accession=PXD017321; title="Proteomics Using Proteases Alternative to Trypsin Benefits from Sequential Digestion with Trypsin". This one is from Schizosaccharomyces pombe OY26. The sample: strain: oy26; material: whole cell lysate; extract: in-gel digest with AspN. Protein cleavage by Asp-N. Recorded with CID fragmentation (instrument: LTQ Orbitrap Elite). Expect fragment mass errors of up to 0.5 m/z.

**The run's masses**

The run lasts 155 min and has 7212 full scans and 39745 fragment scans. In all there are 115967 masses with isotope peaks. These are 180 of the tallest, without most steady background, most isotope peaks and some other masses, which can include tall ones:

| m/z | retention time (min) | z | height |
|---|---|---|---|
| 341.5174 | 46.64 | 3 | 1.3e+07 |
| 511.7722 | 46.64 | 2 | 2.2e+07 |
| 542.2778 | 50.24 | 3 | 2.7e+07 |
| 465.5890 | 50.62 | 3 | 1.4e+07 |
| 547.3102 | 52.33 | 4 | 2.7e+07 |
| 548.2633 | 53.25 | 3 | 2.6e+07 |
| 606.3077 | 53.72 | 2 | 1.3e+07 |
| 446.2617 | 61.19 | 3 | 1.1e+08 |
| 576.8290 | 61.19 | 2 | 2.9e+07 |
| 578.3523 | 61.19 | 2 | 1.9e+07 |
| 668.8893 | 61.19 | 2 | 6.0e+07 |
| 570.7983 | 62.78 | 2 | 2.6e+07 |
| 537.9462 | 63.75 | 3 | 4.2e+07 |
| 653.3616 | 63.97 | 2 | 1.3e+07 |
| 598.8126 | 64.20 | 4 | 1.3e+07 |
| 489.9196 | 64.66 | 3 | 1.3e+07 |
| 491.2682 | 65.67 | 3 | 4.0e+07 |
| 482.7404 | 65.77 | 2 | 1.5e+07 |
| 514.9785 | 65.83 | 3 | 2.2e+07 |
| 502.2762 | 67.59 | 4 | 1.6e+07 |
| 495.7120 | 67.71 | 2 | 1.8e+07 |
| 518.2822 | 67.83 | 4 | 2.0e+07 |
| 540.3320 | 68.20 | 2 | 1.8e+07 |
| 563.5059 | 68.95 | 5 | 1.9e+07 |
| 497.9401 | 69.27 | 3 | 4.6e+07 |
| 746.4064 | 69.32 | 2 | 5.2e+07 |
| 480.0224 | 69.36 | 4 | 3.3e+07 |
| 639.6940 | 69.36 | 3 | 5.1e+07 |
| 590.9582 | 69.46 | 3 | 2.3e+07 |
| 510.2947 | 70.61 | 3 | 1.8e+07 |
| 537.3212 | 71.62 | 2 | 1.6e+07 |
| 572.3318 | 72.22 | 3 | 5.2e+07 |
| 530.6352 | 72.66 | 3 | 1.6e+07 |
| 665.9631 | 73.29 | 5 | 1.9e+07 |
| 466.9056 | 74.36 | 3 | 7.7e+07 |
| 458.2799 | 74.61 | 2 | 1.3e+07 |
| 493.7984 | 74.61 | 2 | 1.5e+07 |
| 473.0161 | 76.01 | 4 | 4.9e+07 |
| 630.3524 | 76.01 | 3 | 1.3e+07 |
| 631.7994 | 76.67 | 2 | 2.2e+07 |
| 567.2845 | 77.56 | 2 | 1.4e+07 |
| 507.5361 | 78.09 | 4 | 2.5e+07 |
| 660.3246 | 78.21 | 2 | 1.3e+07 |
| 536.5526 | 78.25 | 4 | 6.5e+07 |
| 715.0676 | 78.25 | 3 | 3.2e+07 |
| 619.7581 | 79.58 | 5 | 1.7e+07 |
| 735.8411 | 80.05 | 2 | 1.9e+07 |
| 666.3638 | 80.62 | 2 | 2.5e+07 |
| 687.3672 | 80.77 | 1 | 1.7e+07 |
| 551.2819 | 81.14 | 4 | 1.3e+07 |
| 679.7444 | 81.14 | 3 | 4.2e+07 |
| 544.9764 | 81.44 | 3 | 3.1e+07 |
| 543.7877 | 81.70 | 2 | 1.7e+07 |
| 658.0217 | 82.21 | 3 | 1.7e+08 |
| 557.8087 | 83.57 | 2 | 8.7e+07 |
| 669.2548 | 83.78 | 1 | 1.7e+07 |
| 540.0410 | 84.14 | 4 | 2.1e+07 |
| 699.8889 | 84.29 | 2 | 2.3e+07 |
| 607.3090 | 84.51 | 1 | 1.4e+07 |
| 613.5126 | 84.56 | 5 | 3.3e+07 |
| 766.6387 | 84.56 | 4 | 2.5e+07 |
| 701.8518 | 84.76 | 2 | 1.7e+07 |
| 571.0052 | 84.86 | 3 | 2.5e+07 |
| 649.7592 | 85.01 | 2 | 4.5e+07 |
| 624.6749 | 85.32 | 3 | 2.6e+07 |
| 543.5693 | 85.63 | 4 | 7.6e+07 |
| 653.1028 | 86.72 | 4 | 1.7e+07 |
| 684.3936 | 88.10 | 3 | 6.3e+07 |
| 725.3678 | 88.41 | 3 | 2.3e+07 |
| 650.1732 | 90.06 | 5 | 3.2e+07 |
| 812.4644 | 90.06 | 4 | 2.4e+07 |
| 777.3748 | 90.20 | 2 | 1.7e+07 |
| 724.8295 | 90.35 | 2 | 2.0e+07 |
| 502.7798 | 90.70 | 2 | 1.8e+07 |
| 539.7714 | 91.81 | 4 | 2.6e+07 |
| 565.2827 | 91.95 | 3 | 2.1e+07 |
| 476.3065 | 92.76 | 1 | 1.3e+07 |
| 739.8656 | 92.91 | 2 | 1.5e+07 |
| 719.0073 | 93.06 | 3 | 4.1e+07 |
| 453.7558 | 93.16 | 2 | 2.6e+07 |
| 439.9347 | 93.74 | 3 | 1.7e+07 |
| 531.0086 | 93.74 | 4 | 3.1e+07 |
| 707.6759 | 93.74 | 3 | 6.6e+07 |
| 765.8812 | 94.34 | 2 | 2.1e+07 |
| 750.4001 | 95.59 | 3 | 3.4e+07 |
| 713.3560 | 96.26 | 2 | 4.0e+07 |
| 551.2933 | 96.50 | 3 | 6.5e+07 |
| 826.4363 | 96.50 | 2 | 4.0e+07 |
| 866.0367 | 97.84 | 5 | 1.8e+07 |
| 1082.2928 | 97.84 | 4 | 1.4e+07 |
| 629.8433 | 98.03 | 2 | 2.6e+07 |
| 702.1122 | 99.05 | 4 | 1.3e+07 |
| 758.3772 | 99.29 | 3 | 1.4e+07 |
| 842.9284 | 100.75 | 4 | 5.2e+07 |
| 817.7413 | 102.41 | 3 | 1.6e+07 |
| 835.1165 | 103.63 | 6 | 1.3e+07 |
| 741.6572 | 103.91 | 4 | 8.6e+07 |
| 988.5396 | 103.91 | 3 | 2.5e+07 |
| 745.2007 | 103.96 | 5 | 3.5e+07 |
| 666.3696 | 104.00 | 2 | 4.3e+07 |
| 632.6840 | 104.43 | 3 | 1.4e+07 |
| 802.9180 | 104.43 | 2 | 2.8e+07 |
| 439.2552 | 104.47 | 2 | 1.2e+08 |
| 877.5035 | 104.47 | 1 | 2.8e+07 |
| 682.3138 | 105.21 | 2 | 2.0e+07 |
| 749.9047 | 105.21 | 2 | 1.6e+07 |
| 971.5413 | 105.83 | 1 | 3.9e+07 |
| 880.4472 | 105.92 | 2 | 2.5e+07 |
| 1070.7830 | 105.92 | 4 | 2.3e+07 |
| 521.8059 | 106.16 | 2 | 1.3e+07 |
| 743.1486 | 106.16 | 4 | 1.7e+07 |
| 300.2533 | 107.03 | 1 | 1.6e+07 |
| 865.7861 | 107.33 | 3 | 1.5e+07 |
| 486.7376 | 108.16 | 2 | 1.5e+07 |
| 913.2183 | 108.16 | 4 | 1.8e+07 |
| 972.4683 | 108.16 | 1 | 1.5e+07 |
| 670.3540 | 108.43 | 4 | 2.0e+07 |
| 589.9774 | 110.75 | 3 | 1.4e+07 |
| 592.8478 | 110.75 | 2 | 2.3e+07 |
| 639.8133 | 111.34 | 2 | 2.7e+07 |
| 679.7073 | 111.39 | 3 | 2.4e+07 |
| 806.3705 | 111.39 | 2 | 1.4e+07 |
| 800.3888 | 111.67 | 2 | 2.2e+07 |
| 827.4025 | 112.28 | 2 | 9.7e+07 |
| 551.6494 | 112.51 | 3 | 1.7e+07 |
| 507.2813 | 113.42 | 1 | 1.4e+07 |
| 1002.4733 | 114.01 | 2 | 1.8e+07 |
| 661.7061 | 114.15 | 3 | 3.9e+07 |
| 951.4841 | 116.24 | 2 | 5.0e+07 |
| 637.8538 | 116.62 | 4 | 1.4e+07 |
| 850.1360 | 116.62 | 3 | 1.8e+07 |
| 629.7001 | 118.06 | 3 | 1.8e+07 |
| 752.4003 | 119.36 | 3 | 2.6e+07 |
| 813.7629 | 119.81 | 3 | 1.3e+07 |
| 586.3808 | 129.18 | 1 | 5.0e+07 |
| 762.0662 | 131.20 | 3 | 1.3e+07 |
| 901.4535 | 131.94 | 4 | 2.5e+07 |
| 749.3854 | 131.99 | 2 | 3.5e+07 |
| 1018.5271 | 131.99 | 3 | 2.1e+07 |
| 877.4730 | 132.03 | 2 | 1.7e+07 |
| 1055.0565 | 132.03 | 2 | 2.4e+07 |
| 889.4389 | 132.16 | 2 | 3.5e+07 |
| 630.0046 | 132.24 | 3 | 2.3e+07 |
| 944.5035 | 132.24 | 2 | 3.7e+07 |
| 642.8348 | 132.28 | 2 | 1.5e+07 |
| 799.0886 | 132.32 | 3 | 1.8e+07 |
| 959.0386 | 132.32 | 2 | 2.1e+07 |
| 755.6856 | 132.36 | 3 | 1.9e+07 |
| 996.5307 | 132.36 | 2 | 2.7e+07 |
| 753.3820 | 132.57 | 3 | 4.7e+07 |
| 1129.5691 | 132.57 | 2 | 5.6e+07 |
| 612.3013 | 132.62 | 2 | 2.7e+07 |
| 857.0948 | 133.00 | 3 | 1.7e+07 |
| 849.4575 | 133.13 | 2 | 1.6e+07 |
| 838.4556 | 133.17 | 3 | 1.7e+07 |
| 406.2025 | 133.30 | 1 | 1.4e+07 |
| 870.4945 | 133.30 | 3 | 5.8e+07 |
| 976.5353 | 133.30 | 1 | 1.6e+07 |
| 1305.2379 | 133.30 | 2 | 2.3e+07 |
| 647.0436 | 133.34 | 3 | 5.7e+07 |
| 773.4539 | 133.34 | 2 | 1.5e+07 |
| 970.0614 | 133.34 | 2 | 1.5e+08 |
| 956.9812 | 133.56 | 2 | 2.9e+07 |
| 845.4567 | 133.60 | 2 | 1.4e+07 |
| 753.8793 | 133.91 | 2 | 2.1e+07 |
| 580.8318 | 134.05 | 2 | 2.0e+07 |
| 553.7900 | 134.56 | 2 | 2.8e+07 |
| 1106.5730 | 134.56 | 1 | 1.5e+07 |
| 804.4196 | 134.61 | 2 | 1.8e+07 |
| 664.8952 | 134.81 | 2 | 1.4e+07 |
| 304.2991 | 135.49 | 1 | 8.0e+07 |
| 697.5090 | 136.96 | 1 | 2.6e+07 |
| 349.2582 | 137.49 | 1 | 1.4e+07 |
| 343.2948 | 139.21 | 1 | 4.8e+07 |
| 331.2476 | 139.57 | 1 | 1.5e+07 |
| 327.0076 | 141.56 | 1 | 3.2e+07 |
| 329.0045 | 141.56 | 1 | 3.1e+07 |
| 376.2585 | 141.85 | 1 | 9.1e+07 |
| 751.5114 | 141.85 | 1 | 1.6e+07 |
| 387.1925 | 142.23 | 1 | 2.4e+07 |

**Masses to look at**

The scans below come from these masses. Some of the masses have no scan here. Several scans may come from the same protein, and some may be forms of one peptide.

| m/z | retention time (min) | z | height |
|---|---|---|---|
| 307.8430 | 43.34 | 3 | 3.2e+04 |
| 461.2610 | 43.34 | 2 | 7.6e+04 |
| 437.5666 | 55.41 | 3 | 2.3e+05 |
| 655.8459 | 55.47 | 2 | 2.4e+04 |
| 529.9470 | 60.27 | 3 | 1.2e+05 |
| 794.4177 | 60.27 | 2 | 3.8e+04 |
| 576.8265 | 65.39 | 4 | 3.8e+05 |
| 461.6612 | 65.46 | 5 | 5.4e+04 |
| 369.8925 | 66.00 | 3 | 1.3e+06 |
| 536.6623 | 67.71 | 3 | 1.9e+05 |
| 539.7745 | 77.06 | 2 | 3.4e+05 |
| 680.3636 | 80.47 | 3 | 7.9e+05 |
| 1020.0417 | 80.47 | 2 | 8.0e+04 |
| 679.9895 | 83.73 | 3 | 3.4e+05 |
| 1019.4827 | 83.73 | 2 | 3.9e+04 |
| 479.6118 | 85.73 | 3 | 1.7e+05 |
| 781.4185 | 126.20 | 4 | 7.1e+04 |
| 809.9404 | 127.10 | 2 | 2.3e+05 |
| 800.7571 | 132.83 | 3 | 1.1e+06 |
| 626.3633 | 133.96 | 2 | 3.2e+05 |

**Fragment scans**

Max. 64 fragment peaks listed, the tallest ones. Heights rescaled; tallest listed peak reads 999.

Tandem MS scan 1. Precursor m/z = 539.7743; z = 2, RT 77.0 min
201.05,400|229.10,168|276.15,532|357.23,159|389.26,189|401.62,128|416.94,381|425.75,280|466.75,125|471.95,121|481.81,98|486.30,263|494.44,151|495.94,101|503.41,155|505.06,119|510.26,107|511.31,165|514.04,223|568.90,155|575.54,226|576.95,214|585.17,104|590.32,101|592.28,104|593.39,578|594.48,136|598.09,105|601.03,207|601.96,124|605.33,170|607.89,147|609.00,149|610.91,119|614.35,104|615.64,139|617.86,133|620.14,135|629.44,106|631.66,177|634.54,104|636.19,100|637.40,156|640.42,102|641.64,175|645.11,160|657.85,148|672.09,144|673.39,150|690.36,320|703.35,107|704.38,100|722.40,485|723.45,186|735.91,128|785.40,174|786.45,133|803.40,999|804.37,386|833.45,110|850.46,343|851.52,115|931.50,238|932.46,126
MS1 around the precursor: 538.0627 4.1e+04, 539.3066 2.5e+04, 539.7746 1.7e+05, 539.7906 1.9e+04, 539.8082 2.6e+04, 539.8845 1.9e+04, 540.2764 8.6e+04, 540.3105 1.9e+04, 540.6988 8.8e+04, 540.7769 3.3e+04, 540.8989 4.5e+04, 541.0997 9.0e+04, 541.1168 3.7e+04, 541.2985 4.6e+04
Match: DLQEGFIKE (99%)
Source protein: 26S proteasome regulatory subunit 6B homolog (rpt3, O74894)
Ions assigned:
201.05,400 = a2|229.10,168 = b2|276.15,532 = y2|357.23,159 = b3|389.26,189 = y3|401.62,128 = none|416.94,381 = none|425.75,280 = y7++|466.75,125 = none|471.95,121 = none|481.81,98 = none|486.30,263 = b4|494.44,151 = none|495.94,101 = none|503.41,155 = none|505.06,119 = none|510.26,107 = none|511.31,165 = none|514.04,223 = none|568.90,155 = none|575.54,226 = none|576.95,214 = none|585.17,104 = none|590.32,101 = none|592.28,104 = none|593.39,578 = y5|594.48,136 = y5 M+1|598.09,105 = none|601.03,207 = none|601.96,124 = none|605.33,170 = none|607.89,147 = none|609.00,149 = none|610.91,119 = none|614.35,104 = none|615.64,139 = none|617.86,133 = none|620.14,135 = none|629.44,106 = none|631.66,177 = none|634.54,104 = none|636.19,100 = none|637.40,156 = none|640.42,102 = none|641.64,175 = none|645.11,160 = none|657.85,148 = none|672.09,144 = none|673.39,150 = none|690.36,320 = b6|703.35,107 = none|704.38,100 = none|722.40,485 = y6|723.45,186 = y6 M+1|735.91,128 = none|785.40,174 = b7-H2O|786.45,133 = none|803.40,999 = b7|804.37,386 = b7 M+1|833.45,110 = y7-NH3|850.46,343 = y7|851.52,115 = y7 M+1|931.50,238 = b8|932.46,126 = b8 M+1

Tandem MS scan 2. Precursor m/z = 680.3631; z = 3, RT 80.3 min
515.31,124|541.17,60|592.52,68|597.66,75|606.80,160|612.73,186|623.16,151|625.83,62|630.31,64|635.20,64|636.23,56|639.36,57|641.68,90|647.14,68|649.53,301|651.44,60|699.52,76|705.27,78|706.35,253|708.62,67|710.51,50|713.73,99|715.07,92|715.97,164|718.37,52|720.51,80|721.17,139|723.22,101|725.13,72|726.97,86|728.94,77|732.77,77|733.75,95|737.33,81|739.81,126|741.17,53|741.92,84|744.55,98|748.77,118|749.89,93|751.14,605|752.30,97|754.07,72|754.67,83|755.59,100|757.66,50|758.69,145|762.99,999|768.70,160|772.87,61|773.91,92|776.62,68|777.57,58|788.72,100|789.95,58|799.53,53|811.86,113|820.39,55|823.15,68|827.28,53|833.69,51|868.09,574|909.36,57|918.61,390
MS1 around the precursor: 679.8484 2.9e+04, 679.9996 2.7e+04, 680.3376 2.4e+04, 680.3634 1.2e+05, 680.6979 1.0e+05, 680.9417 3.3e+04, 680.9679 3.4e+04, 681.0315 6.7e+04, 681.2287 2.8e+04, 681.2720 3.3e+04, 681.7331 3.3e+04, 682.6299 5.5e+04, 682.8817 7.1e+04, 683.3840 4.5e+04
Match: DVQKQEVREAVELPLTQG (99%)
Source protein: 26S proteasome regulatory subunit 6B homolog (rpt3, O74894)
Ions assigned:
515.31,124 = y5|541.17,60 = none|592.52,68 = none|597.66,75 = none|606.80,160 = y11++|612.73,186 = none|623.16,151 = none|625.83,62 = none|630.31,64 = none|635.20,64 = none|636.23,56 = none|639.36,57 = none|641.68,90 = none|647.14,68 = none|649.53,301 = none|651.44,60 = none|699.52,76 = none|705.27,78 = none|706.35,253 = b12++|708.62,67 = none|710.51,50 = none|713.73,99 = none|715.07,92 = none|715.97,164 = none|718.37,52 = none|720.51,80 = none|721.17,139 = y13++|723.22,101 = none|725.13,72 = none|726.97,86 = none|728.94,77 = none|732.77,77 = none|733.75,95 = none|737.33,81 = none|739.81,126 = none|741.17,53 = none|741.92,84 = none|744.55,98 = none|748.77,118 = none|749.89,93 = none|751.14,605 = none|752.30,97 = none|754.07,72 = none|754.67,83 = none|755.59,100 = none|757.66,50 = none|758.69,145 = none|762.99,999 = b13++|768.70,160 = none|772.87,61 = none|773.91,92 = none|776.62,68 = none|777.57,58 = none|788.72,100 = none|789.95,58 = none|799.53,53 = none|811.86,113 = none|820.39,55 = none|823.15,68 = none|827.28,53 = b7|833.69,51 = none|868.09,574 = b15++|909.36,57 = none|918.61,390 = b16++

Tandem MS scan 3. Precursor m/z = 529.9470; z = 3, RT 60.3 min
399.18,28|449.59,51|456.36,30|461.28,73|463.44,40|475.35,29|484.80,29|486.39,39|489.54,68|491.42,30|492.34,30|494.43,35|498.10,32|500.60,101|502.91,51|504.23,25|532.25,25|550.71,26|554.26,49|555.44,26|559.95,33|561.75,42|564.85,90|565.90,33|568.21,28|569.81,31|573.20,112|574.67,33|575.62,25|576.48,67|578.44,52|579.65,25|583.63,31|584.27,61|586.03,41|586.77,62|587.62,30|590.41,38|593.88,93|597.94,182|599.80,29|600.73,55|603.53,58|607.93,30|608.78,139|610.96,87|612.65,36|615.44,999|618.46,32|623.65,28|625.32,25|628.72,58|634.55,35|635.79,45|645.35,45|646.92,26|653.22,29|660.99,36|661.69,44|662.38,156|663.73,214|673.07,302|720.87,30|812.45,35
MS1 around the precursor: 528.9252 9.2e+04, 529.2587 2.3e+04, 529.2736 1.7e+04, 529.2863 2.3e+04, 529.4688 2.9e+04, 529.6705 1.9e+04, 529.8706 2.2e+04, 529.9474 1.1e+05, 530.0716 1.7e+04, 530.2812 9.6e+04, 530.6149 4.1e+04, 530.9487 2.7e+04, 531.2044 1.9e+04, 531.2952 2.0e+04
Match: DQGANVKVIMATNRA (99%)
Source protein: 26S proteasome regulatory subunit 6B homolog (rpt3, O74894)
Ions assigned:
399.18,28 = none|449.59,51 = none|456.36,30 = none|461.28,73 = y4|463.44,40 = none|475.35,29 = none|484.80,29 = none|486.39,39 = none|489.54,68 = none|491.42,30 = none|492.34,30 = none|494.43,35 = none|498.10,32 = none|500.60,101 = b14+++|502.91,51 = none|504.23,25 = none|532.25,25 = y5|550.71,26 = none|554.26,49 = none|555.44,26 = none|559.95,33 = none|561.75,42 = none|564.85,90 = none|565.90,33 = none|568.21,28 = none|569.81,31 = none|573.20,112 = none|574.67,33 = none|575.62,25 = none|576.48,67 = none|578.44,52 = none|579.65,25 = none|583.63,31 = none|584.27,61 = none|586.03,41 = none|586.77,62 = none|587.62,30 = none|590.41,38 = none|593.88,93 = none|597.94,182 = none|599.80,29 = none|600.73,55 = none|603.53,58 = none|607.93,30 = none|608.78,139 = y11++|610.96,87 = none|612.65,36 = none|615.44,999 = none|618.46,32 = none|623.65,28 = none|625.32,25 = none|628.72,58 = none|634.55,35 = none|635.79,45 = none|645.35,45 = none|646.92,26 = none|653.22,29 = none|660.99,36 = none|661.69,44 = none|662.38,156 = none|663.73,214 = none|673.07,302 = y13++|720.87,30 = none|812.45,35 = b8

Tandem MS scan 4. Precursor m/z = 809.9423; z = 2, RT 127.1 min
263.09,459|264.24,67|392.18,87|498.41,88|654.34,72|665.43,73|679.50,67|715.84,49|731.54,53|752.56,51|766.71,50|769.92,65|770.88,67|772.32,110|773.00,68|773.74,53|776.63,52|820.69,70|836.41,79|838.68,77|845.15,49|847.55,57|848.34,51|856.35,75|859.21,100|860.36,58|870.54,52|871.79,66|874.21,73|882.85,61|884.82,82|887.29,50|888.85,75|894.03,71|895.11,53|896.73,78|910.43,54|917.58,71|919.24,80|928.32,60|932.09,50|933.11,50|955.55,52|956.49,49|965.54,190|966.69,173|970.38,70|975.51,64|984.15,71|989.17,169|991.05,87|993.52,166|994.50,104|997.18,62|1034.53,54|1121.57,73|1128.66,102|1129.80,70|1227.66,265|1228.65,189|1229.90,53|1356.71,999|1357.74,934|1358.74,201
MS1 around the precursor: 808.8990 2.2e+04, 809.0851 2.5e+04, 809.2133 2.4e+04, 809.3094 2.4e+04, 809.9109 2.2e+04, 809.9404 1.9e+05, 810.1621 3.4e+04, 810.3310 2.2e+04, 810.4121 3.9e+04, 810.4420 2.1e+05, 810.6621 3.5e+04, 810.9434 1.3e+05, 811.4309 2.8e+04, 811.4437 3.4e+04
Match: DGVLLKPLEYVEPF (99%)
Source protein: DNA replication licensing factor mcm3 (mcm3, P30666)
Ions assigned:
263.09,459 = y2|264.24,67 = none|392.18,87 = y3|498.41,88 = b5|654.34,72 = y5|665.43,73 = none|679.50,67 = none|715.84,49 = none|731.54,53 = none|752.56,51 = y13++|766.71,50 = none|769.92,65 = none|770.88,67 = none|772.32,110 = none|773.00,68 = none|773.74,53 = none|776.63,52 = none|820.69,70 = none|836.41,79 = b8|838.68,77 = none|845.15,49 = none|847.55,57 = none|848.34,51 = none|856.35,75 = none|859.21,100 = none|860.36,58 = none|870.54,52 = none|871.79,66 = none|874.21,73 = none|882.85,61 = none|884.82,82 = none|887.29,50 = none|888.85,75 = none|894.03,71 = none|895.11,53 = none|896.73,78 = none|910.43,54 = none|917.58,71 = none|919.24,80 = none|928.32,60 = none|932.09,50 = none|933.11,50 = none|955.55,52 = none|956.49,49 = none|965.54,190 = b9|966.69,173 = none|970.38,70 = none|975.51,64 = y8-H2O|984.15,71 = none|989.17,169 = none|991.05,87 = none|993.52,166 = y8|994.50,104 = y8 M+1|997.18,62 = none|1034.53,54 = none|1121.57,73 = y9|1128.66,102 = b10|1129.80,70 = b10 M+1|1227.66,265 = b11|1228.65,189 = b11 M+1|1229.90,53 = none|1356.71,999 = b12|1357.74,934 = b12 M+1|1358.74,201 = none

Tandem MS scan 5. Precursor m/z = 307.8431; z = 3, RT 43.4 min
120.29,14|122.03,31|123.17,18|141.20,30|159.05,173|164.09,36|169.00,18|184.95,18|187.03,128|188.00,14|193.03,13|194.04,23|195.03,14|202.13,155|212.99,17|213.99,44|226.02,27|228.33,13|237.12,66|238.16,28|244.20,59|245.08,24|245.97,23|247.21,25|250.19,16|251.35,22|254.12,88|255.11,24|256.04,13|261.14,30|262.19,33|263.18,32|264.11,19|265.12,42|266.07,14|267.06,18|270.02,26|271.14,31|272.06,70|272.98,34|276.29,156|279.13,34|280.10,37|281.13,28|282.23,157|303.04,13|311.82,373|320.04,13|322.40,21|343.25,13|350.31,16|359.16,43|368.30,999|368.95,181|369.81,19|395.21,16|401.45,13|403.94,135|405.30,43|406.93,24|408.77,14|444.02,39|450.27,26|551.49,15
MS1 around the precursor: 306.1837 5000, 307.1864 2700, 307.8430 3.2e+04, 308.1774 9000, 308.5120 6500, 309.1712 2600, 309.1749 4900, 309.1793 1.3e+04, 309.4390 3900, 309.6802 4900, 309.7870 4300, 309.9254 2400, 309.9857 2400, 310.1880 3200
Match: DAIATKRF (99%)
Source protein: 26S proteasome regulatory subunit 6B homolog (rpt3, O74894)
Ions assigned:
120.29,14 = none|122.03,31 = none|123.17,18 = none|141.20,30 = none|159.05,173 = a2|164.09,36 = none|169.00,18 = none|184.95,18 = none|187.03,128 = b2|188.00,14 = none|193.03,13 = none|194.04,23 = none|195.03,14 = none|202.13,155 = none|212.99,17 = none|213.99,44 = none|226.02,27 = none|228.33,13 = none|237.12,66 = none|238.16,28 = none|244.20,59 = none|245.08,24 = none|245.97,23 = none|247.21,25 = none|250.19,16 = none|251.35,22 = none|254.12,88 = none|255.11,24 = none|256.04,13 = none|261.14,30 = none|262.19,33 = none|263.18,32 = none|264.11,19 = none|265.12,42 = none|266.07,14 = none|267.06,18 = none|270.02,26 = none|271.14,31 = none|272.06,70 = none|272.98,34 = none|276.29,156 = y4++|279.13,34 = none|280.10,37 = none|281.13,28 = none|282.23,157 = b3-H2O|303.04,13 = none|311.82,373 = y5++|320.04,13 = none|322.40,21 = none|343.25,13 = none|350.31,16 = none|359.16,43 = none|368.30,999 = y6++|368.95,181 = none|369.81,19 = none|395.21,16 = none|401.45,13 = none|403.94,135 = y7++|405.30,43 = none|406.93,24 = none|408.77,14 = none|444.02,39 = none|450.27,26 = y3|551.49,15 = none

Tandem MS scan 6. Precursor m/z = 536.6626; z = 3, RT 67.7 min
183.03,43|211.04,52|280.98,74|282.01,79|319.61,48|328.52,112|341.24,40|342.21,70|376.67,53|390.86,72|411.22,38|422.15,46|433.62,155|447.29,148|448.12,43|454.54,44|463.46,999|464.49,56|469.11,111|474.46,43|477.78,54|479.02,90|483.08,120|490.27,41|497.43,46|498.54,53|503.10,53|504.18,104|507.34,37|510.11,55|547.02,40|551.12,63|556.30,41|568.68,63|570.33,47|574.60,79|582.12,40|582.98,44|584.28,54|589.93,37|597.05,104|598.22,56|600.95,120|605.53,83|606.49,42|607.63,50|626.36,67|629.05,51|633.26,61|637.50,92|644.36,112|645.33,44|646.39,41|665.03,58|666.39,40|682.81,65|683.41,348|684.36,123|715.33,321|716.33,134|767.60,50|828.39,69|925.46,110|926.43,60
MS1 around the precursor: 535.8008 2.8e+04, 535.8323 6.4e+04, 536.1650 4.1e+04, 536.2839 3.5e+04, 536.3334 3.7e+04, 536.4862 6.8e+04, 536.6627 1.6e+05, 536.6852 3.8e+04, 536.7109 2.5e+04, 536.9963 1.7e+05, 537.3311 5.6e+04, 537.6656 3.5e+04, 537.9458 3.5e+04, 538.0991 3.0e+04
Match: DKKVIVPLAEPLSAK (99%)
Source protein: U3 small nucleolar RNA-associated protein 22 (utp22, O94676)
Ions assigned:
183.03,43 = none|211.04,52 = none|280.98,74 = none|282.01,79 = none|319.61,48 = none|328.52,112 = none|341.24,40 = none|342.21,70 = none|376.67,53 = none|390.86,72 = none|411.22,38 = none|422.15,46 = none|433.62,155 = none|447.29,148 = b8++|448.12,43 = none|454.54,44 = none|463.46,999 = y9++|464.49,56 = none|469.11,111 = none|474.46,43 = none|477.78,54 = none|479.02,90 = none|483.08,120 = b9++|490.27,41 = none|497.43,46 = none|498.54,53 = none|503.10,53 = none|504.18,104 = none|507.34,37 = none|510.11,55 = none|547.02,40 = none|551.12,63 = none|556.30,41 = none|568.68,63 = none|570.33,47 = none|574.60,79 = none|582.12,40 = none|582.98,44 = none|584.28,54 = b5|589.93,37 = none|597.05,104 = none|598.22,56 = none|600.95,120 = none|605.53,83 = none|606.49,42 = none|607.63,50 = none|626.36,67 = none|629.05,51 = none|633.26,61 = none|637.50,92 = none|644.36,112 = y6|645.33,44 = y6 M+1|646.39,41 = none|665.03,58 = none|666.39,40 = b6-NH3|682.81,65 = none|683.41,348 = b6|684.36,123 = b6 M+1|715.33,321 = y7|716.33,134 = y7 M+1|767.60,50 = none|828.39,69 = y8|925.46,110 = y9|926.43,60 = y9 M+1

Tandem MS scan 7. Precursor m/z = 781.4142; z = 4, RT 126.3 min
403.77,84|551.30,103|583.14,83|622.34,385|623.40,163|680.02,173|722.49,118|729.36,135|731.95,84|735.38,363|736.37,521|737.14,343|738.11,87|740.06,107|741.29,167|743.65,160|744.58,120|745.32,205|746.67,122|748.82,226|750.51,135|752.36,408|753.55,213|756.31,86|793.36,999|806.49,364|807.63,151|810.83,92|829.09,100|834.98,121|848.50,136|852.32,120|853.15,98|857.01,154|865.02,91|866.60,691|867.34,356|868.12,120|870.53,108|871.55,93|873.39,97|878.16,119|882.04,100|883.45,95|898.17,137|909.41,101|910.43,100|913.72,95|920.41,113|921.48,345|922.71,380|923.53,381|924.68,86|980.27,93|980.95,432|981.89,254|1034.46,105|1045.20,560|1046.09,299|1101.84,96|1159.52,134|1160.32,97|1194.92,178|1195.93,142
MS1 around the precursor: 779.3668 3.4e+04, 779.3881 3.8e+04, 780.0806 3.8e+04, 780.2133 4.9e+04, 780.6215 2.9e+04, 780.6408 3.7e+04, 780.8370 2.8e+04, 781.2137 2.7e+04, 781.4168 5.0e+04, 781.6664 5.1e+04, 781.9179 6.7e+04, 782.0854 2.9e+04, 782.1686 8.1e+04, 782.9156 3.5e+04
Match: DVFRMARENAPAIIFIDEIDAIATKRF (90%)
Source protein: 26S proteasome regulatory subunit 6B homolog (rpt3, O74894)
Ions assigned:
403.77,84 = none|551.30,103 = y4|583.14,83 = none|622.34,385 = y5|623.40,163 = y5 M+1|680.02,173 = b12++|722.49,118 = none|729.36,135 = none|731.95,84 = none|735.38,363 = y6|736.37,521 = b13++|737.14,343 = none|738.11,87 = none|740.06,107 = none|741.29,167 = none|743.65,160 = none|744.58,120 = none|745.32,205 = none|746.67,122 = none|748.82,226 = none|750.51,135 = none|752.36,408 = none|753.55,213 = none|756.31,86 = none|793.36,999 = b14++|806.49,364 = y7|807.63,151 = y7 M+1|810.83,92 = none|829.09,100 = none|834.98,121 = none|848.50,136 = none|852.32,120 = none|853.15,98 = none|857.01,154 = none|865.02,91 = none|866.60,691 = b15++|867.34,356 = none|868.12,120 = none|870.53,108 = none|871.55,93 = none|873.39,97 = none|878.16,119 = none|882.04,100 = none|883.45,95 = none|898.17,137 = none|909.41,101 = none|910.43,100 = none|913.72,95 = none|920.41,113 = none|921.48,345 = y8|922.71,380 = b16++|923.53,381 = none|924.68,86 = none|980.27,93 = none|980.95,432 = b17++|981.89,254 = none|1034.46,105 = y9|1045.20,560 = b18++|1046.09,299 = none|1101.84,96 = b19++|1159.52,134 = none|1160.32,97 = none|1194.92,178 = b21++|1195.93,142 = none

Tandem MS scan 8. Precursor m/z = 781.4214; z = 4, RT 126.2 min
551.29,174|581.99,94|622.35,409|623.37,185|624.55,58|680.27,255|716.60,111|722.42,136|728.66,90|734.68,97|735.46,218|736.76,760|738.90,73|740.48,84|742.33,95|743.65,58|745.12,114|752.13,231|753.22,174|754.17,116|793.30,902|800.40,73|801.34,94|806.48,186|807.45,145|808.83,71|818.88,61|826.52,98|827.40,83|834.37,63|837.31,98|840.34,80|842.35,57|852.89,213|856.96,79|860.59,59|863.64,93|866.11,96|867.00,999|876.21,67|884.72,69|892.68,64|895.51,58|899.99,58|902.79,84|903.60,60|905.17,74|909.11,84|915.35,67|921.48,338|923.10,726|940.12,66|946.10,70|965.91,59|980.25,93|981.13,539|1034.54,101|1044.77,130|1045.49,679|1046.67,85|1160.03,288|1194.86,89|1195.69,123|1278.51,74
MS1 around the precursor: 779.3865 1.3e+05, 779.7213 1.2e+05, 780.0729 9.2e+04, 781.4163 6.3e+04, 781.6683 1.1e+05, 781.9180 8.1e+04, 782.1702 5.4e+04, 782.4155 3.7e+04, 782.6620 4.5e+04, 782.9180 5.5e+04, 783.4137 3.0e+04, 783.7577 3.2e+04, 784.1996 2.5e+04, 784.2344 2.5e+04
Same precursor as scan 7 and at about the same time. The peaks in common include that scan's b18++, b21++, y4, y5, y6, y7, y8 and y9.
Match: DVFRMARENAPAIIFIDEIDAIATKRF (90%)
Source protein: 26S proteasome regulatory subunit 6B homolog (rpt3, O74894)
Ions assigned:
551.29,174 = y4|581.99,94 = none|622.35,409 = y5|623.37,185 = y5 M+1|624.55,58 = none|680.27,255 = none|716.60,111 = none|722.42,136 = none|728.66,90 = none|734.68,97 = none|735.46,218 = y6|736.76,760 = b13++|738.90,73 = none|740.48,84 = none|742.33,95 = none|743.65,58 = none|745.12,114 = none|752.13,231 = none|753.22,174 = none|754.17,116 = none|793.30,902 = b14++|800.40,73 = none|801.34,94 = none|806.48,186 = y7|807.45,145 = none|808.83,71 = none|818.88,61 = none|826.52,98 = y14++|827.40,83 = none|834.37,63 = none|837.31,98 = none|840.34,80 = none|842.35,57 = none|852.89,213 = none|856.96,79 = none|860.59,59 = none|863.64,93 = none|866.11,96 = none|867.00,999 = none|876.21,67 = none|884.72,69 = none|892.68,64 = none|895.51,58 = none|899.99,58 = none|902.79,84 = none|903.60,60 = none|905.17,74 = none|909.11,84 = none|915.35,67 = none|921.48,338 = y8|923.10,726 = b16++|940.12,66 = none|946.10,70 = none|965.91,59 = none|980.25,93 = none|981.13,539 = none|1034.54,101 = y9|1044.77,130 = none|1045.49,679 = b18++|1046.67,85 = none|1160.03,288 = none|1194.86,89 = b21++|1195.69,123 = none|1278.51,74 = none

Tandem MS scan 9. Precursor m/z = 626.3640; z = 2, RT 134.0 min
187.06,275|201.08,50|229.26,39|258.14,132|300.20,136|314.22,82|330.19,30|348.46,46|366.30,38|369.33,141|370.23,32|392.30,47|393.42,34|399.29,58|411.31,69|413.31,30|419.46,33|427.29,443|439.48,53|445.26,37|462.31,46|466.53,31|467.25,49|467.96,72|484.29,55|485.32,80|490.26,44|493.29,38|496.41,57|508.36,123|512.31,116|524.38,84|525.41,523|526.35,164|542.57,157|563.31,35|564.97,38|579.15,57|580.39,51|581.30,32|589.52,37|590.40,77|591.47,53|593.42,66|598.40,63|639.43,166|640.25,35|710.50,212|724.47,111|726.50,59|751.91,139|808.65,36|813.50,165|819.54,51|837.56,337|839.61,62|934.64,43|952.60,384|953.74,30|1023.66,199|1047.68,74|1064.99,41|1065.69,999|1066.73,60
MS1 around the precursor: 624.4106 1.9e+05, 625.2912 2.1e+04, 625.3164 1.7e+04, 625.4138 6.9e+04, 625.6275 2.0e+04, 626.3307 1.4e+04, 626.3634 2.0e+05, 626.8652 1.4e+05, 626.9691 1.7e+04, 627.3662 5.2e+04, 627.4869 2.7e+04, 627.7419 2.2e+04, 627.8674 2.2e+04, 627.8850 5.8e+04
Match: DIPLSIAEILPA (99%)
Source protein: U3 small nucleolar RNA-associated protein 22 (utp22, O94676)
Ions assigned:
187.06,275 = y2|201.08,50 = a2|229.26,39 = b2|258.14,132 = none|300.20,136 = y3|314.22,82 = none|330.19,30 = none|348.46,46 = none|366.30,38 = none|369.33,141 = none|370.23,32 = none|392.30,47 = none|393.42,34 = none|399.29,58 = none|411.31,69 = a4|413.31,30 = y4|419.46,33 = none|427.29,443 = none|439.48,53 = none|445.26,37 = none|462.31,46 = none|466.53,31 = none|467.25,49 = none|467.96,72 = none|484.29,55 = none|485.32,80 = none|490.26,44 = none|493.29,38 = none|496.41,57 = none|508.36,123 = b5-H2O|512.31,116 = none|524.38,84 = y5-H2O|525.41,523 = none|526.35,164 = b5|542.57,157 = y5|563.31,35 = none|564.97,38 = none|579.15,57 = none|580.39,51 = none|581.30,32 = none|589.52,37 = none|590.40,77 = none|591.47,53 = none|593.42,66 = none|598.40,63 = none|639.43,166 = b6|640.25,35 = b6 M+1|710.50,212 = b7|724.47,111 = none|726.50,59 = y7|751.91,139 = none|808.65,36 = none|813.50,165 = y8|819.54,51 = none|837.56,337 = none|839.61,62 = b8|934.64,43 = b9-H2O|952.60,384 = b9|953.74,30 = b9 M+1|1023.66,199 = y10|1047.68,74 = b10-H2O|1064.99,41 = none|1065.69,999 = b10|1066.73,60 = b10 M+1

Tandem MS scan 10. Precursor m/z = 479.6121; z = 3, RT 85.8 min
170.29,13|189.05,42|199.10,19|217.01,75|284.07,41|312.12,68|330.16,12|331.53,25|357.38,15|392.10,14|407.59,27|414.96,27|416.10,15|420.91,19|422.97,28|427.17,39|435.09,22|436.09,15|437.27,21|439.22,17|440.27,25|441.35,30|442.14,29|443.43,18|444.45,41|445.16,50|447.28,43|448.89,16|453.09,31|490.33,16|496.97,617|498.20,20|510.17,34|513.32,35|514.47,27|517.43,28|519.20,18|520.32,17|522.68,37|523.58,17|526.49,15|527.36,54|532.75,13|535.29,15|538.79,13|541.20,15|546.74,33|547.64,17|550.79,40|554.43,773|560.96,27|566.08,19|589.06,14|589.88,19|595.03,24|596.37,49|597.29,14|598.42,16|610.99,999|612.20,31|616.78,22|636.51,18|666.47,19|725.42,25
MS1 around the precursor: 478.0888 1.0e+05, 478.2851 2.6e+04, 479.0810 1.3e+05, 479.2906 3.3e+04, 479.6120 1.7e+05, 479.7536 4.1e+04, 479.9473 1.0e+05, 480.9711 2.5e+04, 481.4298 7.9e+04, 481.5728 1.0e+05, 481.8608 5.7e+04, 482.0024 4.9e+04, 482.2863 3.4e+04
Match: DTLDPALLRPGRL (99%)
Source protein: 26S proteasome regulatory subunit 6B homolog (rpt3, O74894) (or a close relative)
Ions assigned:
170.29,13 = none|189.05,42 = a2|199.10,19 = none|217.01,75 = b2|284.07,41 = none|312.12,68 = b3-H2O|330.16,12 = none|331.53,25 = none|357.38,15 = none|392.10,14 = none|407.59,27 = none|414.96,27 = none|416.10,15 = none|420.91,19 = none|422.97,28 = none|427.17,39 = b4-H2O|435.09,22 = none|436.09,15 = none|437.27,21 = none|439.22,17 = none|440.27,25 = none|441.35,30 = none|442.14,29 = none|443.43,18 = none|444.45,41 = none|445.16,50 = b4|447.28,43 = none|448.89,16 = none|453.09,31 = none|490.33,16 = none|496.97,617 = y9++|498.20,20 = none|510.17,34 = none|513.32,35 = none|514.47,27 = none|517.43,28 = none|519.20,18 = none|520.32,17 = none|522.68,37 = none|523.58,17 = none|526.49,15 = none|527.36,54 = none|532.75,13 = none|535.29,15 = none|538.79,13 = none|541.20,15 = none|546.74,33 = b10++|547.64,17 = none|550.79,40 = none|554.43,773 = y10++|560.96,27 = none|566.08,19 = none|589.06,14 = none|589.88,19 = none|595.03,24 = none|596.37,49 = none|597.29,14 = none|598.42,16 = none|610.99,999 = y11++|612.20,31 = none|616.78,22 = none|636.51,18 = none|666.47,19 = none|725.42,25 = none

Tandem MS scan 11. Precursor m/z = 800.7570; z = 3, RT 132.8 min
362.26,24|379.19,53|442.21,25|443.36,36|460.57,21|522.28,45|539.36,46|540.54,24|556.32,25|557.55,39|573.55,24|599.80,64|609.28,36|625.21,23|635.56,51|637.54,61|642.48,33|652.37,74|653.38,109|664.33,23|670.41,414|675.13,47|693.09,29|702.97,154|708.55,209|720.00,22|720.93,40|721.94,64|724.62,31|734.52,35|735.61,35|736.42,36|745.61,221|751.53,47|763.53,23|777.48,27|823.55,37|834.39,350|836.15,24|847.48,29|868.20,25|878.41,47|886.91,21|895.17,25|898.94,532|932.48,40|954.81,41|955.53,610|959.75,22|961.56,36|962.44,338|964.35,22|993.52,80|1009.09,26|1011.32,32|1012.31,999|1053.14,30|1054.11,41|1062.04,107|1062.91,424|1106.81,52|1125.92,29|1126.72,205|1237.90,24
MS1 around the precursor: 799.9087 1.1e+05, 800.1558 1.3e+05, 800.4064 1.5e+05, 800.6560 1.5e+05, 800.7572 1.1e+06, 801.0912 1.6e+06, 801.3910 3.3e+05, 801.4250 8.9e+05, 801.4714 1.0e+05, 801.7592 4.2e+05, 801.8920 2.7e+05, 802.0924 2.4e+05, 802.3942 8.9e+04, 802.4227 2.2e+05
Match: DAQTGADREVQRILIELLTQM (99%)
Source protein: 26S proteasome regulatory subunit 6B homolog (rpt3, O74894)
Ions assigned:
362.26,24 = none|379.19,53 = y3|442.21,25 = none|443.36,36 = none|460.57,21 = none|522.28,45 = b10++|539.36,46 = none|540.54,24 = none|556.32,25 = none|557.55,39 = none|573.55,24 = none|599.80,64 = none|609.28,36 = none|625.21,23 = none|635.56,51 = none|637.54,61 = none|642.48,33 = none|652.37,74 = none|653.38,109 = none|664.33,23 = b12++|670.41,414 = y11-H2O++|675.13,47 = none|693.09,29 = none|702.97,154 = none|708.55,209 = b19+++|720.00,22 = none|720.93,40 = none|721.94,64 = none|724.62,31 = none|734.52,35 = y6|735.61,35 = none|736.42,36 = none|745.61,221 = none|751.53,47 = none|763.53,23 = none|777.48,27 = b14++|823.55,37 = none|834.39,350 = b15++|836.15,24 = none|847.48,29 = y7|868.20,25 = none|878.41,47 = none|886.91,21 = none|895.17,25 = none|898.94,532 = b16++|932.48,40 = none|954.81,41 = none|955.53,610 = none|959.75,22 = none|961.56,36 = none|962.44,338 = none|964.35,22 = none|993.52,80 = none|1009.09,26 = none|1011.32,32 = none|1012.31,999 = none|1053.14,30 = none|1054.11,41 = none|1062.04,107 = b19++|1062.91,424 = none|1106.81,52 = none|1125.92,29 = none|1126.72,205 = none|1237.90,24 = none

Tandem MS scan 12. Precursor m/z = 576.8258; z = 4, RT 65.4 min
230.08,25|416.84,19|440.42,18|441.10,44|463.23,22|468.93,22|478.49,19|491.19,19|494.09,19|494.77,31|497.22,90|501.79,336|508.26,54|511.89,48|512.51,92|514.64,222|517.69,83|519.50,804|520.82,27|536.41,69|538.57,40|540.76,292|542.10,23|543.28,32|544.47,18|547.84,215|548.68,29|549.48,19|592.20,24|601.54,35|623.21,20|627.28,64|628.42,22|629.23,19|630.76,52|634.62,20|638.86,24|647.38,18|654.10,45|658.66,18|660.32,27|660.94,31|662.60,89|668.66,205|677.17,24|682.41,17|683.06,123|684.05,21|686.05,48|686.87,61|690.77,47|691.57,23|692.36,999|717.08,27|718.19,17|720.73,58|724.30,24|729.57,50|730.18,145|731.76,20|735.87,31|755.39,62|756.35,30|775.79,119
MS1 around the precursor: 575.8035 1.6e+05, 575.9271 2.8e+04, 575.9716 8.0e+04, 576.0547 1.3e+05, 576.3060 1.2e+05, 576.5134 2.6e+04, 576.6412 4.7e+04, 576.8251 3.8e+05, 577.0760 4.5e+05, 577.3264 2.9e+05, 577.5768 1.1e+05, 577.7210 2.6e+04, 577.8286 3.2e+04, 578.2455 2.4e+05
Match: DRELLKPSASVALQRHSNALV (99%)
Source protein: 26S proteasome regulatory subunit 6B homolog (rpt3, O74894)
Ions assigned:
230.08,25 = none|416.84,19 = none|440.42,18 = none|441.10,44 = none|463.23,22 = none|468.93,22 = none|478.49,19 = none|491.19,19 = none|494.09,19 = none|494.77,31 = none|497.22,90 = b4-NH3|501.79,336 = none|508.26,54 = none|511.89,48 = none|512.51,92 = none|514.64,222 = none|517.69,83 = y15+++|519.50,804 = y9++|520.82,27 = none|536.41,69 = none|538.57,40 = none|540.76,292 = b10-NH3++ or b10-H2O++|542.10,23 = none|543.28,32 = none|544.47,18 = none|547.84,215 = none|548.68,29 = none|549.48,19 = none|592.20,24 = none|601.54,35 = none|623.21,20 = none|627.28,64 = b5|628.42,22 = b5 M+1|629.23,19 = none|630.76,52 = none|634.62,20 = none|638.86,24 = none|647.38,18 = none|654.10,45 = none|658.66,18 = none|660.32,27 = none|660.94,31 = none|662.60,89 = none|668.66,205 = b18+++|677.17,24 = none|682.41,17 = none|683.06,123 = none|684.05,21 = none|686.05,48 = none|686.87,61 = none|690.77,47 = none|691.57,23 = none|692.36,999 = b19+++|717.08,27 = none|718.19,17 = none|720.73,58 = none|724.30,24 = none|729.57,50 = none|730.18,145 = none|731.76,20 = none|735.87,31 = none|755.39,62 = b6|756.35,30 = b6 M+1|775.79,119 = y15++

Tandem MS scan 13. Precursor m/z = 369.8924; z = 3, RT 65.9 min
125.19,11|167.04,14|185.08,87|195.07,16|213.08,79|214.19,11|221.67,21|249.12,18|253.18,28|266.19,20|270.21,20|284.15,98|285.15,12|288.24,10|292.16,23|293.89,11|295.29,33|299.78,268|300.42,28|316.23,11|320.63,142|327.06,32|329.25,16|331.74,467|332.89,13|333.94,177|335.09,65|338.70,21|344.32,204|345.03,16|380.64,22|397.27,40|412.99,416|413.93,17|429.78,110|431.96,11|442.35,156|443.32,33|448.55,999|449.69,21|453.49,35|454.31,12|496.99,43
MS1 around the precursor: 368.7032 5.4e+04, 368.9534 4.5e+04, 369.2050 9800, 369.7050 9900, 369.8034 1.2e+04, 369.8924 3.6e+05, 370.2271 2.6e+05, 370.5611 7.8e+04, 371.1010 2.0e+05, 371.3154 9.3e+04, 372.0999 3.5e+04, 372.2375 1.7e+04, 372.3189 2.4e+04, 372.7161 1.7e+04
Match: DPALLRPGRL (60%); else DPALIRPGRI (30%); else DPALLRPGRI (5%)
Source protein: 26S proteasome regulatory subunit 6B homolog (rpt3, O74894) (or a close relative)
Ions assigned for the leading candidate:
125.19,11 = none|167.04,14 = none|185.08,87 = a2|195.07,16 = none|213.08,79 = b2|214.19,11 = none|221.67,21 = none|249.12,18 = none|253.18,28 = none|266.19,20 = b3-H2O|270.21,20 = none|284.15,98 = b3|285.15,12 = none|288.24,10 = none|292.16,23 = none|293.89,11 = none|295.29,33 = none|299.78,268 = y5++|300.42,28 = none|316.23,11 = none|320.63,142 = none|327.06,32 = none|329.25,16 = none|331.74,467 = y9+++|332.89,13 = none|333.94,177 = b6++|335.09,65 = none|338.70,21 = none|344.32,204 = none|345.03,16 = none|380.64,22 = none|397.27,40 = b4|412.99,416 = y7++|413.93,17 = none|429.78,110 = none|431.96,11 = none|442.35,156 = y4|443.32,33 = y4 M+1|448.55,999 = y8++|449.69,21 = none|453.49,35 = none|454.31,12 = none|496.99,43 = y9++

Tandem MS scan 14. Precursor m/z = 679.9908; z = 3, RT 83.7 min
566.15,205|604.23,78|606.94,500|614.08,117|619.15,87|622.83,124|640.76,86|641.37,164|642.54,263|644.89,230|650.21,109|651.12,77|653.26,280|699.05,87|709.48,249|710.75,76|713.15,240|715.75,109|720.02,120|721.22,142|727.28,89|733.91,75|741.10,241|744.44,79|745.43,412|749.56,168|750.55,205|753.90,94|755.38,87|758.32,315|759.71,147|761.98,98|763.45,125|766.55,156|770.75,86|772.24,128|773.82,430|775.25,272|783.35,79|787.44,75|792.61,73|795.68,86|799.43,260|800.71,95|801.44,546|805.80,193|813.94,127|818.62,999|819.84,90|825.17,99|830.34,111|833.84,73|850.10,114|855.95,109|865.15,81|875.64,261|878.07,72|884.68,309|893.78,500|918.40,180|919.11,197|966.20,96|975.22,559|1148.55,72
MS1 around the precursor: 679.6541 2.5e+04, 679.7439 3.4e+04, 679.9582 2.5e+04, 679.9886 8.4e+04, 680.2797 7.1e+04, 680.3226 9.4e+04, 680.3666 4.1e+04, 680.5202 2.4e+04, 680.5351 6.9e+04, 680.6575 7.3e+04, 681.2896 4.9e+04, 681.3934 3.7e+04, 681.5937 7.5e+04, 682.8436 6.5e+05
Match: DSSISMLRPDERPDVSYA (99%)
Source protein: 26S proteasome regulatory subunit 6B homolog (rpt3, O74894)
Ions assigned:
566.15,205 = none|604.23,78 = none|606.94,500 = none|614.08,117 = none|619.15,87 = none|622.83,124 = none|640.76,86 = none|641.37,164 = none|642.54,263 = none|644.89,230 = none|650.21,109 = none|651.12,77 = none|653.26,280 = none|699.05,87 = none|709.48,249 = y12++|710.75,76 = none|713.15,240 = none|715.75,109 = none|720.02,120 = none|721.22,142 = none|727.28,89 = none|733.91,75 = b13-H2O++|741.10,241 = none|744.44,79 = none|745.43,412 = none|749.56,168 = none|750.55,205 = none|753.90,94 = none|755.38,87 = none|758.32,315 = none|759.71,147 = none|761.98,98 = none|763.45,125 = none|766.55,156 = none|770.75,86 = none|772.24,128 = none|773.82,430 = none|775.25,272 = none|783.35,79 = none|787.44,75 = none|792.61,73 = none|795.68,86 = none|799.43,260 = none|800.71,95 = b14++|801.44,546 = none|805.80,193 = none|813.94,127 = none|818.62,999 = y14++|819.84,90 = none|825.17,99 = none|830.34,111 = none|833.84,73 = none|850.10,114 = b15++|855.95,109 = none|865.15,81 = none|875.64,261 = none|878.07,72 = none|884.68,309 = b16-H2O++|893.78,500 = b16++|918.40,180 = y16++ or y8-H2O|919.11,197 = none|966.20,96 = none|975.22,559 = b17++|1148.55,72 = y10

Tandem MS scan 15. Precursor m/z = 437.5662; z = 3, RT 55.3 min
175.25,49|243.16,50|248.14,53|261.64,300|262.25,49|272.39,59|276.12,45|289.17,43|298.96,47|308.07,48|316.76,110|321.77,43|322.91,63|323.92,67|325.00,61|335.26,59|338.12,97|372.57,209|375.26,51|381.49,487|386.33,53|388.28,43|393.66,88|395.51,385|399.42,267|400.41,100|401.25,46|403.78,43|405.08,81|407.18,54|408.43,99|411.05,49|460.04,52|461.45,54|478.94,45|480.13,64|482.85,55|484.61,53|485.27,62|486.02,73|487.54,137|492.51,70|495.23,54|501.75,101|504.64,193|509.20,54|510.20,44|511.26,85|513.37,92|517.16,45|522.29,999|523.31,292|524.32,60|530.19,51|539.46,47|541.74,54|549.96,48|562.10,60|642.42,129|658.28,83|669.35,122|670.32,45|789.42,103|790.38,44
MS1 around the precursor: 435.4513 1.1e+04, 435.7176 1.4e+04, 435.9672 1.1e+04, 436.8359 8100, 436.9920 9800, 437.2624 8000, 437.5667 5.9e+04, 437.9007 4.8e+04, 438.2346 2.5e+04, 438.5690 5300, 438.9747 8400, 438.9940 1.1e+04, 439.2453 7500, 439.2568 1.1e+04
Match: DRKIEFPSYR (99%)
Source protein: 26S proteasome regulatory subunit 6B homolog (rpt3, O74894)
Ions assigned:
175.25,49 = none|243.16,50 = none|248.14,53 = none|261.64,300 = y4++|262.25,49 = none|272.39,59 = none|276.12,45 = none|289.17,43 = none|298.96,47 = none|308.07,48 = none|316.76,110 = none|321.77,43 = b5++|322.91,63 = none|323.92,67 = none|325.00,61 = none|335.26,59 = y5++|338.12,97 = y2|372.57,209 = none|375.26,51 = none|381.49,487 = none|386.33,53 = none|388.28,43 = none|393.66,88 = none|395.51,385 = b6++|399.42,267 = y9+++ or y6++|400.41,100 = none|401.25,46 = none|403.78,43 = none|405.08,81 = none|407.18,54 = y3-H2O|408.43,99 = none|411.05,49 = none|460.04,52 = none|461.45,54 = none|478.94,45 = none|480.13,64 = none|482.85,55 = none|484.61,53 = none|485.27,62 = none|486.02,73 = none|487.54,137 = b8++|492.51,70 = none|495.23,54 = none|501.75,101 = none|504.64,193 = none|509.20,54 = none|510.20,44 = none|511.26,85 = y8-H2O++|513.37,92 = b4|517.16,45 = none|522.29,999 = y4|523.31,292 = y4 M+1|524.32,60 = none|530.19,51 = none|539.46,47 = none|541.74,54 = none|549.96,48 = none|562.10,60 = none|642.42,129 = b5|658.28,83 = none|669.35,122 = y5|670.32,45 = y5 M+1|789.42,103 = b6|790.38,44 = b6 M+1

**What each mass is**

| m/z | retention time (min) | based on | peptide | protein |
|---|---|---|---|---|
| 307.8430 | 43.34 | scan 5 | DAIATKRF | rpt3 |
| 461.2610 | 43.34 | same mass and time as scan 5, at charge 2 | DAIATKRF | rpt3 |
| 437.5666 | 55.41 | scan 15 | DRKIEFPSYR | rpt3 |
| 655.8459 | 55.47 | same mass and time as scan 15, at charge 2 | DRKIEFPSYR | rpt3 |
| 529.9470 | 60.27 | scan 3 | DQGANVKVIMATNRA | rpt3 |
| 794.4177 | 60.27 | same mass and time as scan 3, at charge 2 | DQGANVKVIMATNRA | rpt3 |
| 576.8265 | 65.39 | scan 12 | DRELLKPSASVALQRHSNALV | rpt3 |
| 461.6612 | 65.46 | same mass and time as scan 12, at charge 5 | DRELLKPSASVALQRHSNALV | rpt3 |
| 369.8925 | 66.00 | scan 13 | DPALLRPGRL (I or L uncertain) | rpt3 (or a close relative) |
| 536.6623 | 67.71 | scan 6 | DKKVIVPLAEPLSAK | utp22 |
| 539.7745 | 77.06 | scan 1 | DLQEGFIKE | rpt3 |
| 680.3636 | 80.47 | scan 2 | DVQKQEVREAVELPLTQG | rpt3 |
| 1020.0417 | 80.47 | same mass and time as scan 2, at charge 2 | DVQKQEVREAVELPLTQG | rpt3 |
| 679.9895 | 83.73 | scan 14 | DSSISMLRPDERPDVSYA | rpt3 |
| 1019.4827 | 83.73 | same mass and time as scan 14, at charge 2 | DSSISMLRPDERPDVSYA | rpt3 |
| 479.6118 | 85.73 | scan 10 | DTLDPALLRPGRL | rpt3 (or a close relative) |
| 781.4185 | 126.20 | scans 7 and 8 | DVFRMARENAPAIIFIDEIDAIATKRF | rpt3 |
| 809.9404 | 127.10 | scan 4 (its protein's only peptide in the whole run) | DGVLLKPLEYVEPF | mcm3 (rests on one peptide) |
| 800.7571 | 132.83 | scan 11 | DAQTGADREVQRILIELLTQM | rpt3 |
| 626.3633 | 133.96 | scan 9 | DIPLSIAEILPA | utp22 |

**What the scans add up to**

- Scans 1, 2, 3, 5, 7, 8, 10, 11, 12, 13, 14 and 15: 11 peptides of 26S proteasome regulatory subunit 6B homolog (rpt3, O74894). These scans cover residues 24-32, 89-109, 117-134, 140-157, 218-265 and 269-306 of its 389 residues. 2 of the peptides could also come from a close relative.
- Scans 6 and 9: 2 peptides of U3 small nucleolar RNA-associated protein 22 (utp22, O94676). These scans cover residues 115-129 and 658-669 of its 1097 residues.